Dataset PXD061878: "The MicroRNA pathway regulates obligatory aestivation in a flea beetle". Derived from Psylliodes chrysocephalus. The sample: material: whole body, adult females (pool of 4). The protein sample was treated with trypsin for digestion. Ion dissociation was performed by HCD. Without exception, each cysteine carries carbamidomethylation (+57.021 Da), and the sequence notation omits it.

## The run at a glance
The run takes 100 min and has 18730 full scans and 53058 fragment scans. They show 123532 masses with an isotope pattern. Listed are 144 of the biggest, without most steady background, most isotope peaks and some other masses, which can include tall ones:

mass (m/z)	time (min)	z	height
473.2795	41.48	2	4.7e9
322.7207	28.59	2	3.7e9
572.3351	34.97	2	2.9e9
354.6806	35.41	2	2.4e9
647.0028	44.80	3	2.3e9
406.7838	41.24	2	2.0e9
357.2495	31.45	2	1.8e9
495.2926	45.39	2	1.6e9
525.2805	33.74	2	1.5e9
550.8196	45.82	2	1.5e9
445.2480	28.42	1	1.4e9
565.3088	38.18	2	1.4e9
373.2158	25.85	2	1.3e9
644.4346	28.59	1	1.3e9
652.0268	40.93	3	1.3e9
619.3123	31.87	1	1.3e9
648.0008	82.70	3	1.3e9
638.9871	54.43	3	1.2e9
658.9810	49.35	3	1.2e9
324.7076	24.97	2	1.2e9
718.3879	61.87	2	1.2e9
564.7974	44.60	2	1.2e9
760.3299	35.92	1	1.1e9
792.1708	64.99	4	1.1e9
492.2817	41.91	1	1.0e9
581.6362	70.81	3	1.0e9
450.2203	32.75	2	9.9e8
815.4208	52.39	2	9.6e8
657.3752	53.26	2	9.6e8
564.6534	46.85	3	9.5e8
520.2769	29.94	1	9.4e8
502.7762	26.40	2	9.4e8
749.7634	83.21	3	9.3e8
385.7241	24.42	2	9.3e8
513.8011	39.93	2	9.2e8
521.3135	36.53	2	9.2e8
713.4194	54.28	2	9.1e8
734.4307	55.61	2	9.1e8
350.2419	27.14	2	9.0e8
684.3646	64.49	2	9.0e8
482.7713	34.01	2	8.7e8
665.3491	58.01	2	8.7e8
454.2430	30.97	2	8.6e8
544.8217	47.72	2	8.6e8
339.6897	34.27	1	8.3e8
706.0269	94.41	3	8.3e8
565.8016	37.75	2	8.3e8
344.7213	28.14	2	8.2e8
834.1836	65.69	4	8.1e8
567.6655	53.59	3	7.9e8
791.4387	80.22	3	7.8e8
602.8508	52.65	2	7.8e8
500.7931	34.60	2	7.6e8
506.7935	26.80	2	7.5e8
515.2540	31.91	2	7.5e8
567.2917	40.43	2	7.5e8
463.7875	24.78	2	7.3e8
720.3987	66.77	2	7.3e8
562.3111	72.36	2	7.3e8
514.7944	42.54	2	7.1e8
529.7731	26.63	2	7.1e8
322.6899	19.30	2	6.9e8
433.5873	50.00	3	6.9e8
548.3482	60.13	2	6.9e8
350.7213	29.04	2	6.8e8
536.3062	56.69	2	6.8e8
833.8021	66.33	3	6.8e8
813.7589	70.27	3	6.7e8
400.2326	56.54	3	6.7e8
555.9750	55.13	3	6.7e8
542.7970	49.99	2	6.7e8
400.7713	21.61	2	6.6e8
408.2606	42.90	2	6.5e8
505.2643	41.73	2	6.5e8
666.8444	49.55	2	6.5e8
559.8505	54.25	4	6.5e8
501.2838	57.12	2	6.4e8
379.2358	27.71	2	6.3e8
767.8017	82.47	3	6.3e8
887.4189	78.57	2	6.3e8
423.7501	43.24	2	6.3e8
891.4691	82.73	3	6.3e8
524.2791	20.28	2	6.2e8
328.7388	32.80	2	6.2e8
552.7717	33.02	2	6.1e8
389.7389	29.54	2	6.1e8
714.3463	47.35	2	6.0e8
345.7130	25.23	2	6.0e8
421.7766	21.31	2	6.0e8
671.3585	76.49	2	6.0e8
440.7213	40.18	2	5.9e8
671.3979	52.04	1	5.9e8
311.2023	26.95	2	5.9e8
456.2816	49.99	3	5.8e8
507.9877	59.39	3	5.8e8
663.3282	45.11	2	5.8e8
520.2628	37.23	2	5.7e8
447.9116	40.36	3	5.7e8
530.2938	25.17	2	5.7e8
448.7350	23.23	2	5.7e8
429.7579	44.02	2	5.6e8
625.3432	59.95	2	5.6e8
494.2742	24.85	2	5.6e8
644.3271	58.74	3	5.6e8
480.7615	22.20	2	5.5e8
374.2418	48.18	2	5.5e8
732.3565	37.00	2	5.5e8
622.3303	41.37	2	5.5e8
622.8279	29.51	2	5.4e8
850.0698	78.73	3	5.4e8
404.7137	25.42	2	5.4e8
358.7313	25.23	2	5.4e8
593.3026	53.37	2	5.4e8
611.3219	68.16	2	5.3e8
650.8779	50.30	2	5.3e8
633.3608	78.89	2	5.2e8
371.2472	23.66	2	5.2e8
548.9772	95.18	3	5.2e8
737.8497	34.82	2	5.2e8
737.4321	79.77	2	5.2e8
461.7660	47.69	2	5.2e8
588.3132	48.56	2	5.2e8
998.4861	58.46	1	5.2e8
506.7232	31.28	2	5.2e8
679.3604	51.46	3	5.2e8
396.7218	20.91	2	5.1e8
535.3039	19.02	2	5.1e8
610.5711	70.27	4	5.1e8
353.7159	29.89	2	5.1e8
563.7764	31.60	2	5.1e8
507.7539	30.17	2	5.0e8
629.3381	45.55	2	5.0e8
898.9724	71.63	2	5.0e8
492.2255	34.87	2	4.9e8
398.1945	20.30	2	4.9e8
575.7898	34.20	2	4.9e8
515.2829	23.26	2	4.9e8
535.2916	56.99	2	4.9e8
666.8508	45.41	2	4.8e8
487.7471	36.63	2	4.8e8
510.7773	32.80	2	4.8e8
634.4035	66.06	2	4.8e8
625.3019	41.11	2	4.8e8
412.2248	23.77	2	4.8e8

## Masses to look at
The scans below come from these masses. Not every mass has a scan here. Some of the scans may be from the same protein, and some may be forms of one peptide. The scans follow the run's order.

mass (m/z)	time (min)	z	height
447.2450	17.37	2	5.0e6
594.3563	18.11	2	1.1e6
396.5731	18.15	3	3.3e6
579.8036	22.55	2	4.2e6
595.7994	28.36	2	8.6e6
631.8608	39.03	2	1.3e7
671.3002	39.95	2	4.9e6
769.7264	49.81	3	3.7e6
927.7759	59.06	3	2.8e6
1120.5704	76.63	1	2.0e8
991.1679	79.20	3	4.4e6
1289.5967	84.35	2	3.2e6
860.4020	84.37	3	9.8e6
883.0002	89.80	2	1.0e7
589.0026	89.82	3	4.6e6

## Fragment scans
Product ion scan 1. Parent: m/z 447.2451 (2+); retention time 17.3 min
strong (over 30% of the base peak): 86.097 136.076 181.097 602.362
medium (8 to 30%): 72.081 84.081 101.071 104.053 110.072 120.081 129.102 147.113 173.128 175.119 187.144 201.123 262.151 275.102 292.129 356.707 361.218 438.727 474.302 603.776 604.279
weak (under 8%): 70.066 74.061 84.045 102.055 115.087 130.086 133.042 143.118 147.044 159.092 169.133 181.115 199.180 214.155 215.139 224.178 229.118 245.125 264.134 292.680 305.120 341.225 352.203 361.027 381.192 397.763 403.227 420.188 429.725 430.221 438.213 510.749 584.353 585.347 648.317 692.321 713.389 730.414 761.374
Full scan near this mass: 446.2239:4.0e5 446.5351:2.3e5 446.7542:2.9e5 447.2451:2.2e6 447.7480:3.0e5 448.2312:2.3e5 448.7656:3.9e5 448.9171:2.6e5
Candidates, best first: {"YQQLVSR": "99%"}
Peak labels:
- 175.119: y1
- 262.151: y2
- 361.218: y3
- 474.302: y4
- 602.362: y5
- 730.414: y6
- 292.129: b2
- 420.188: b3
- 245.125: y2-NH3
- 584.353: y5-H2O
- 292.680: y5-H2O++
- 713.389: y6-NH3
- 356.707: y6-H2O++
- 275.102: b2-NH3
- 264.134: a2
- 438.727: p-NH3++
- 72.081: immonium V
- 84.045: immonium Q-NH3
- 86.097: immonium L/I
- 101.071: immonium Q
- 136.076: immonium Y

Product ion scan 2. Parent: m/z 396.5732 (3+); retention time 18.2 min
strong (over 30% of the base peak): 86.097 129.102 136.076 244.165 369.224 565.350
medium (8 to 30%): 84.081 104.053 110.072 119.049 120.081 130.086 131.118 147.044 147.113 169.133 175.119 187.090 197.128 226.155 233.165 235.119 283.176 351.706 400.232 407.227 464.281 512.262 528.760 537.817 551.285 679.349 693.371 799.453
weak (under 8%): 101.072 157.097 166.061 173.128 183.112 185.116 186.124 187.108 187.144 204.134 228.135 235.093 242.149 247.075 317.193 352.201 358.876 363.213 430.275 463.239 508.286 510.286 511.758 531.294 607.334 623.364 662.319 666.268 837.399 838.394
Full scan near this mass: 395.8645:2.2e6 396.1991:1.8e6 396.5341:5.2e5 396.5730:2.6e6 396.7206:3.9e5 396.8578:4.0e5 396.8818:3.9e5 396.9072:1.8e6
Candidates, best first: {"LFKPHPVPPR": "99%"}
Peak labels:
- 175.119: y1
- 369.224: y3
- 185.116: y3++
- 565.350: y5
- 283.176: y5++
- 351.706: y6++
- 799.453: y7
- 400.232: y7++
- 464.281: y8++
- 537.817: y9++
- 358.876: y9+++
- 623.364: b5
- 352.201: y3-NH3
- 186.124: b3-H2O++
- 233.165: a2
- 363.213: KPH internal
- 510.286: FKPH internal
- 84.081: immonium K-NH3
- 86.097: immonium L/I
- 110.072: immonium H
- 120.081: immonium F

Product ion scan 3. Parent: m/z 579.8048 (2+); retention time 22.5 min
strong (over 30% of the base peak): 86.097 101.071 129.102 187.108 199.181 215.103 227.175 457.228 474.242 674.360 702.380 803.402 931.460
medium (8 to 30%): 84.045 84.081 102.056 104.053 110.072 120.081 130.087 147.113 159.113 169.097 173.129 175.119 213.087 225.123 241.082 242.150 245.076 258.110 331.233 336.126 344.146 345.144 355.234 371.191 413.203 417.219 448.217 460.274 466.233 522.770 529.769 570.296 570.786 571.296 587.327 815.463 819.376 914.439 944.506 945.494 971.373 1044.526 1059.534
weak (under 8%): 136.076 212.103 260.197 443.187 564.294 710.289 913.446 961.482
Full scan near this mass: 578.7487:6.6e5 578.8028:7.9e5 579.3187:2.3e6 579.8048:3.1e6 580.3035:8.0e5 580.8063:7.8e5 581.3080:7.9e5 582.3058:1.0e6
Candidates, best first: {"VDELNQEAIK": "99%"}
Peak labels:
- 147.113: y1
- 260.197: y2
- 331.233: y3
- 460.274: y4
- 702.380: y6
- 815.463: y7
- 944.506: y8
- 1059.534: y9
- 215.103: b2
- 344.146: b3
- 457.228: b4
- 129.102: y1-H2O
- 130.087: y1-NH3
- 187.108: a2
- 571.296: p-NH3++
- 443.187: NQEA internal
- 84.045: immonium E-H2O
- 84.081: immonium K-NH3
- 86.097: immonium L/I
- 101.071: immonium Q
- 102.056: immonium E

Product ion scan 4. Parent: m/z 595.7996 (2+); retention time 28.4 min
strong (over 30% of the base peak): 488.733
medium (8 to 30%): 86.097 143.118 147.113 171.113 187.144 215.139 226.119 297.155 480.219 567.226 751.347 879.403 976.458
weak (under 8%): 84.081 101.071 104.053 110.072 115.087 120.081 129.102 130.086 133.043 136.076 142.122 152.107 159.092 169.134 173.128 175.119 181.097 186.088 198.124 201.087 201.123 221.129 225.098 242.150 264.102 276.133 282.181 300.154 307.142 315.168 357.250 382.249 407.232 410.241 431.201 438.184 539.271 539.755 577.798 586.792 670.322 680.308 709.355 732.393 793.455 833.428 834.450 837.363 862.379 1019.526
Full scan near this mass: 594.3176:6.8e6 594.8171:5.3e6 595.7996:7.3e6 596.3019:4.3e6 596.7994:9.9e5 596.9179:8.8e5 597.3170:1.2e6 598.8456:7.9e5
Candidates, best first: {"LTPQAIEMCK": "99%"}
Peak labels:
- 147.113: y1
- 307.142: y2
- 438.184: y3
- 567.226: y4
- 680.308: y5
- 751.347: y6
- 879.403: y7
- 976.458: y8
- 488.733: y8++
- 215.139: b2
- 129.102: y1-H2O
- 130.086: y1-NH3
- 862.379: y7-NH3
- 431.201: y7-H2O++
- 480.219: y8-NH3++
- 187.144: a2
- 586.792: p-H2O++
- 198.124: PQ-CO internal
- 226.119: PQ internal
- 297.155: PQA internal
- 410.241: PQAI internal
- 670.322: PQAIEM internal
- 84.081: immonium K-NH3
- 86.097: immonium L/I
- 101.071: immonium Q
- 104.053: immonium M
- 133.043: immonium C(cam)

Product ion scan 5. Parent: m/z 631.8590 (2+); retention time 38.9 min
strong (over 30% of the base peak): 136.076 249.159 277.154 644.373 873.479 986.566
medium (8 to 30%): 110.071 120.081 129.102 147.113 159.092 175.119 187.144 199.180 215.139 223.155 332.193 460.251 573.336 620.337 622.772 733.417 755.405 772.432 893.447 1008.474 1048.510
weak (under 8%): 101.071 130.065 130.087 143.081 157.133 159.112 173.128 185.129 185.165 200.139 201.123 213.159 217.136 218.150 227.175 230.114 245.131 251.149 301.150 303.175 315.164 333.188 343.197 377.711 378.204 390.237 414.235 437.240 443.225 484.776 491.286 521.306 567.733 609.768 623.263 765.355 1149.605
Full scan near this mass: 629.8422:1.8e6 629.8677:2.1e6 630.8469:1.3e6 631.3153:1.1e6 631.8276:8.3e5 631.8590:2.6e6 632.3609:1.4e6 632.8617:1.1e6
Candidates, best first: {"LYITQALQNAK": "99%"}
Peak labels:
- 147.113: y1
- 218.150: y2
- 332.193: y3
- 460.251: y4
- 573.336: y5
- 644.373: y6
- 772.432: y7
- 873.479: y8
- 437.240: y8++
- 986.566: y9
- 277.154: b2
- 390.237: b3
- 491.286: b4
- 129.102: y1-H2O
- 130.087: y1-NH3
- 200.139: y2-H2O
- 201.123: y2-NH3
- 315.164: y3-NH3
- 443.225: y4-NH3
- 755.405: y7-NH3
- 378.204: y7-NH3++
- 484.776: y9-H2O++
- 249.159: a2
- 157.133: AL-CO internal
- 185.129: AL internal
- 187.144: IT-CO internal
- 215.139: IT internal
- 230.114: TQ internal
- 301.150: TQA internal
- 343.197: ITQ internal
- 414.235: ITQA internal
- 101.071: immonium Q
- 136.076: immonium Y

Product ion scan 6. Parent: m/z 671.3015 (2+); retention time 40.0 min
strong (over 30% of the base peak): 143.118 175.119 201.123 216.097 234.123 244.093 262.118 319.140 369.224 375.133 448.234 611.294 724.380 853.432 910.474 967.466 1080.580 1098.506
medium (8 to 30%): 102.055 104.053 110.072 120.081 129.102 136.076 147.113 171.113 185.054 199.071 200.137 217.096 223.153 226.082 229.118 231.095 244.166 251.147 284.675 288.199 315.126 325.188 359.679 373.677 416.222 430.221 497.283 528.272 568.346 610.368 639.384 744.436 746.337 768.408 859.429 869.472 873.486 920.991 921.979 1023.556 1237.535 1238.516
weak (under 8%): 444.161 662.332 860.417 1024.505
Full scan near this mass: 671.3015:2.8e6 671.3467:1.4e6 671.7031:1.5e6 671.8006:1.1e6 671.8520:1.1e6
Candidates, best first: {"NEMNELYCLR": "99%"}
Peak labels:
- 175.119: y1
- 288.199: y2
- 448.234: y3
- 611.294: y4
- 724.380: y5
- 967.466: y7
- 1098.506: y8
- 244.093: b2
- 375.133: b3
- 430.221: y3-H2O
- 226.082: b2-H2O
- 216.097: a2
- 102.055: immonium E
- 104.053: immonium M
- 136.076: immonium Y

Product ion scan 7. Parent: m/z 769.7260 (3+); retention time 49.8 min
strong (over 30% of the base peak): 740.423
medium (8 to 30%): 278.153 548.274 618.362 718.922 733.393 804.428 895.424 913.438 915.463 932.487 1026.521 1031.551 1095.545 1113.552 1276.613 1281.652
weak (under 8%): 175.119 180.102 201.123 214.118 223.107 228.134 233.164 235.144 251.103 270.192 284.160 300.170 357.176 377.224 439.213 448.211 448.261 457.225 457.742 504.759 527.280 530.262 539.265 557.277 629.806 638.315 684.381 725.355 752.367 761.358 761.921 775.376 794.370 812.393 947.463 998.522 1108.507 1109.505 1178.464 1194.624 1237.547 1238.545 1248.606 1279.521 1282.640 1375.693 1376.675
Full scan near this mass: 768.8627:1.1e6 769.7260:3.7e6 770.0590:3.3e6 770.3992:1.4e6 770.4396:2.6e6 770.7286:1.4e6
Candidates, best first: {"RLPENDSTISYVQADGLAVMK": "99%"}
Peak labels:
- 278.153: y2
- 377.224: y3
- 448.261: y4
- 618.362: y6
- 733.393: y7
- 804.428: y8
- 932.487: y9
- 1031.551: y10
- 1194.624: y11
- 1281.652: y12
- 270.192: b2
- 725.355: b6
- 812.393: b7
- 913.438: b8
- 457.225: b8++
- 1026.521: b9
- 1113.552: b10
- 557.277: b10++
- 1276.613: b11
- 1375.693: b12
- 752.367: b13++
- 915.463: y9-NH3
- 457.742: y9-H2O++
- 175.119: b3-H2O++
- 794.370: b7-H2O
- 895.424: b8-H2O
- 448.211: b8-H2O++
- 504.759: b9-H2O++
- 1095.545: b10-H2O
- 548.274: b10-H2O++
- 629.806: b11-H2O++
- 998.522: a9
- 201.123: IS internal
- 223.107: SY-CO internal
- 228.134: VQ internal
- 251.103: SY internal
- 357.176: ADGL internal

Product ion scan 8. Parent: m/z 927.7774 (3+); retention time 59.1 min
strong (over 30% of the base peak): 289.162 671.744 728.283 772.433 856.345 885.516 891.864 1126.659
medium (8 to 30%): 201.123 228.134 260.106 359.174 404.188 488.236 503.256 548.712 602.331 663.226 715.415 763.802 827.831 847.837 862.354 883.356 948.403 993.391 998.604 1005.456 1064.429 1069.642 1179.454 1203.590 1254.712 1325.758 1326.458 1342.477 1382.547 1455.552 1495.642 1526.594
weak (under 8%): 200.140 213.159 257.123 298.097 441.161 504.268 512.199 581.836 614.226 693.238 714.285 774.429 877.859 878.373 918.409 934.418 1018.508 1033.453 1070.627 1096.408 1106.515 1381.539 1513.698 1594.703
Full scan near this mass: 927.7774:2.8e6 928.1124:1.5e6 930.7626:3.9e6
Candidates, best first: {"HCHEESTTNMDIAQGALLGLVVDNR selected as M+1": "99%"}
Peak labels:
- 289.162: y2
- 404.188: y3
- 503.256: y4
- 602.331: y5
- 715.415: y6
- 772.433: y7
- 885.516: y8
- 998.604: y9
- 1069.642: y10
- 1126.659: y11
- 1254.712: y12
- 1325.758: y13
- 298.097: b2
- 693.238: b5
- 441.161: b7++
- 1096.408: b9
- 548.712: b9++
- 614.226: b10++
- 1342.477: b11
- 671.744: b11++
- 1455.552: b12
- 728.283: b12++
- 1526.594: b13
- 763.802: b13++
- 827.831: b14++
- 856.345: b15++
- 891.864: b16++
- 948.403: b17++
- 1033.453: b19++
- 663.226: b11-NH3++
- 847.837: b15-NH3++
- 883.356: b16-NH3++
- 213.159: LV internal
- 257.123: AQG internal

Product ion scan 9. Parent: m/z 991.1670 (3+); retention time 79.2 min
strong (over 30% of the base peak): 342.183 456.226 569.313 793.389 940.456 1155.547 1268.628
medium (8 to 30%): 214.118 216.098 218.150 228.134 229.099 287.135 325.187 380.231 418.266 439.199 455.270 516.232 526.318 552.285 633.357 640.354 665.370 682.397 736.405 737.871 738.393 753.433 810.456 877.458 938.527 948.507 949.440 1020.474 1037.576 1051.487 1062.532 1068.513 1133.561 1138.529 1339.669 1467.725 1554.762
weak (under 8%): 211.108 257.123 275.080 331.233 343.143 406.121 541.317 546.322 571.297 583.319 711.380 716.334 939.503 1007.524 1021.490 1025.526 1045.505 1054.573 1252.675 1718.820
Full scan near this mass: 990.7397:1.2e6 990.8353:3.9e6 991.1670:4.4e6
Candidates, best first: {"LNPMIIAGQVNTYSQAISQFCSQSLAK selected as M+2": "98%"}
Peak labels:
- 218.150: y2
- 331.233: y3
- 418.266: y4
- 546.322: y5
- 633.357: y6
- 793.389: y7
- 940.456: y8
- 1068.513: y9
- 1155.547: y10
- 1268.628: y11
- 1339.669: y12
- 1467.725: y13
- 1554.762: y14
- 228.134: b2
- 325.187: b3
- 456.226: b4
- 569.313: b5
- 682.397: b6
- 753.433: b7
- 810.456: b8
- 1037.576: b10
- 1252.675: b12
- 1051.487: y9-NH3
- 1138.529: y10-NH3
- 211.108: b2-NH3
- 439.199: b4-NH3
- 552.285: b5-NH3
- 665.370: b6-NH3
- 736.405: b7-NH3
- 541.317: a5
- 214.118: VN internal
- 216.098: NT internal
- 229.099: PM internal
- 257.123: AGQ internal
- 287.135: SQA internal
- 342.183: PMI internal
- 343.143: NPM internal
- 455.270: PMII internal

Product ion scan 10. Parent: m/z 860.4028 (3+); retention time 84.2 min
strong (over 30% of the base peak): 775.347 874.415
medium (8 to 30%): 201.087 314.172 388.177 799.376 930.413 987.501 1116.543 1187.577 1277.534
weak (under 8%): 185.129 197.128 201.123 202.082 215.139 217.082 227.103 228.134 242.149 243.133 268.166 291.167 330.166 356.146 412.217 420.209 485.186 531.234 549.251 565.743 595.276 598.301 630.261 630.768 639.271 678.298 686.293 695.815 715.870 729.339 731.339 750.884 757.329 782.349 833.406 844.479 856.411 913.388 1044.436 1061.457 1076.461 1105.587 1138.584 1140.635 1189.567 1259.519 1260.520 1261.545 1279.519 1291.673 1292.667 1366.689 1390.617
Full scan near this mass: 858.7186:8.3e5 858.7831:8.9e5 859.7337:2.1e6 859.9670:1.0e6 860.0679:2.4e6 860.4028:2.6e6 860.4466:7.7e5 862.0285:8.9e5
Candidates, best first: {"NSPLCNIMMSELAELVPEEEGSK selected as M+2": "99%"}
Peak labels:
- 291.167: y3
- 420.209: y4
- 549.251: y5
- 678.298: y6
- 775.347: y7
- 388.177: y7++
- 874.415: y8
- 987.501: y9
- 1116.543: y10
- 1187.577: y11
- 202.082: b2
- 412.217: b4
- 686.293: b6
- 799.376: b7
- 930.413: b8
- 1061.457: b9
- 1277.534: b11
- 1390.617: b12
- 757.329: y7-H2O
- 856.411: y8-H2O
- 782.349: b7-NH3
- 913.388: b8-NH3
- 1044.436: b9-NH3
- 1259.519: b11-H2O
- 185.129: LA internal
- 197.128: VP internal
- 201.087: AE internal
- 215.139: EL-CO internal
- 217.082: SE internal
- 227.103: PE internal
- 228.134: NI internal
- 243.133: EL internal
- 314.172: ELA internal
- 330.166: SEL internal
- 356.146: PEE internal
- 485.186: PEEE internal
- 598.301: PLCNI internal
- 729.339: PLCNIM internal
- 1260.520: b11-H2O isotope

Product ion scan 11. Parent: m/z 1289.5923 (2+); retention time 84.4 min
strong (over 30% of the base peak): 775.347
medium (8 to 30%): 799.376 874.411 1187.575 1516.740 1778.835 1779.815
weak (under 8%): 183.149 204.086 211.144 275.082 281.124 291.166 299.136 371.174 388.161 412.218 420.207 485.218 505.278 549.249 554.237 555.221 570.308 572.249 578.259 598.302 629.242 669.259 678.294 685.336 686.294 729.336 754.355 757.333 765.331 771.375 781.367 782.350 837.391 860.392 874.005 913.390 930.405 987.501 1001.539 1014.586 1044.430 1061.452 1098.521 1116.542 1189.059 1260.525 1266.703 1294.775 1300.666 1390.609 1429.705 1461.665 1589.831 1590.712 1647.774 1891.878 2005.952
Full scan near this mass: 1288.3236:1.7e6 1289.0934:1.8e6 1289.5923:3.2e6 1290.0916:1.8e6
Candidates, best first: {"NSPLCNIMMSELAELVPEEEGSK selected as M+1": "99%"}
Peak labels:
- 291.166: y3
- 420.207: y4
- 549.249: y5
- 678.294: y6
- 775.347: y7
- 874.411: y8
- 987.501: y9
- 1116.542: y10
- 1187.575: y11
- 1300.666: y12
- 1429.705: y13
- 1516.740: y14
- 1647.774: y15
- 1778.835: y16
- 1891.878: y17
- 2005.952: y18
- 299.136: b3
- 412.218: b4
- 572.249: b5
- 686.294: b6
- 799.376: b7
- 930.405: b8
- 1061.452: b9
- 1390.609: b12
- 1461.665: b13
- 1590.712: b14
- 757.333: y7-H2O
- 1098.521: y10-H2O
- 281.124: b3-H2O
- 554.237: b5-H2O
- 555.221: b5-NH3
- 669.259: b6-NH3
- 781.367: b7-H2O
- 782.350: b7-NH3
- 913.390: b8-NH3
- 1044.430: b9-NH3
- 1260.525: b11-NH3
- 183.149: PL-CO internal
- 211.144: PL internal
- 275.082: CN internal
- 371.174: PLC internal
- 485.218: PLCN internal
- 598.302: PLCNI internal
- 629.242: PEEEGS internal
- 729.336: PLCNIM internal

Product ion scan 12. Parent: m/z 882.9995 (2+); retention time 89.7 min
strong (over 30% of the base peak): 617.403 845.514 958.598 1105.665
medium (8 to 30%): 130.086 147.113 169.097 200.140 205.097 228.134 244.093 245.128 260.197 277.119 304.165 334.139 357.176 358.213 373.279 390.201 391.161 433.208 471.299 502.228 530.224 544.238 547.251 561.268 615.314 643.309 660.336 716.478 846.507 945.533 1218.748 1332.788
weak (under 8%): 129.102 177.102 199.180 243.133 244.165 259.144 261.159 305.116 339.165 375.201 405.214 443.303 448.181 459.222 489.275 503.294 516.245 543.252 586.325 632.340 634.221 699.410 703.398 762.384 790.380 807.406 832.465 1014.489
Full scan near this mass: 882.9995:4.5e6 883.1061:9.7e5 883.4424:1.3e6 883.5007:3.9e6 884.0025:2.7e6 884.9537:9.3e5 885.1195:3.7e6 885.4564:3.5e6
Candidates, best first: {"VGFENLFIEVPFLIK": "99%"}
Peak labels:
- 147.113: y1
- 260.197: y2
- 373.279: y3
- 617.403: y5
- 845.514: y7
- 958.598: y8
- 1105.665: y9
- 1218.748: y10
- 1332.788: y11
- 304.165: b3
- 433.208: b4
- 547.251: b5
- 660.336: b6
- 807.406: b7
- 130.086: y1-NH3
- 530.224: b5-NH3
- 643.309: b6-NH3
- 790.380: b7-NH3
- 129.102: a2
- 405.214: a4
- 632.340: a6
- 177.102: GF-CO internal
- 200.140: NL-CO internal
- 205.097: GF internal
- 228.134: NL internal
- 243.133: IE internal
- 244.093: EN internal
- 245.128: PF internal
- 261.159: LF internal
- 277.119: FE internal
- 334.139: GFE internal
- 339.165: ENL-H2O internal
- 357.176: ENL internal
- 358.213: PFL internal
- 375.201: NLF internal
- 390.201: FIE internal
- 391.161: FEN internal
- 448.181: GFEN internal
- 471.299: PFLI internal

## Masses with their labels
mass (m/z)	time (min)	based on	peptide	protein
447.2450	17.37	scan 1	YQQLVSR	Eukaryotic translation initiation factor 3 subunit H (A0A9P0GB65)
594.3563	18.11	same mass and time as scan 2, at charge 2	LFKPHPVPPR	Eukaryotic translation initiation factor 3 subunit H (A0A9P0GB65)
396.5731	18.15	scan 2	LFKPHPVPPR	Eukaryotic translation initiation factor 3 subunit H (A0A9P0GB65)
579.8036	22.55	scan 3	VDELNQEAIK	Eukaryotic translation initiation factor 3 subunit H (A0A9P0GB65)
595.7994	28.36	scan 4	LTPQAIEMCK	Eukaryotic translation initiation factor 3 subunit H (A0A9P0GB65)
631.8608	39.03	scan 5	LYITQALQNAK	Eukaryotic translation initiation factor 3 subunit H (A0A9P0GB65)
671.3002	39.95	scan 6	NEMNELYCLR	LIM domain-containing protein (A0A9P0DCP8)
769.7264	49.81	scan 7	RLPENDSTISYVQADGLAVMK	Eukaryotic translation initiation factor 3 subunit H (A0A9P0GB65)
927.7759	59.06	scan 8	HCHEESTTNMDIAQGALLGLVVDNR selected as M+1	Eukaryotic translation initiation factor 3 subunit H (A0A9P0GB65)
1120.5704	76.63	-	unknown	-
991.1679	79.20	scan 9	LNPMIIAGQVNTYSQAISQFCSQSLAK selected as M+2	Eukaryotic translation initiation factor 3 subunit H (A0A9P0GB65)
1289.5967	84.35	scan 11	NSPLCNIMMSELAELVPEEEGSK selected as M+1	Eukaryotic translation initiation factor 3 subunit H (A0A9P0GB65)
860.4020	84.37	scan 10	NSPLCNIMMSELAELVPEEEGSK selected as M+2	Eukaryotic translation initiation factor 3 subunit H (A0A9P0GB65)
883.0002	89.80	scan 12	VGFENLFIEVPFLIK	Eukaryotic translation initiation factor 3 subunit H (A0A9P0GB65)
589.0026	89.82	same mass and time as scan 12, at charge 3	VGFENLFIEVPFLIK	Eukaryotic translation initiation factor 3 subunit H (A0A9P0GB65)

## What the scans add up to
- Scans 1, 2, 3, 4, 5, 7, 8, 9, 10, 11 and 12: 10 peptides of Eukaryotic translation initiation factor 3 subunit H (PSYICH_LOCUS9607, A0A9P0GB65). These scans cover residues 21-41, 45-69, 161-170, 184-221, 242-251, 255-261 and 296-343 of its 349 residues.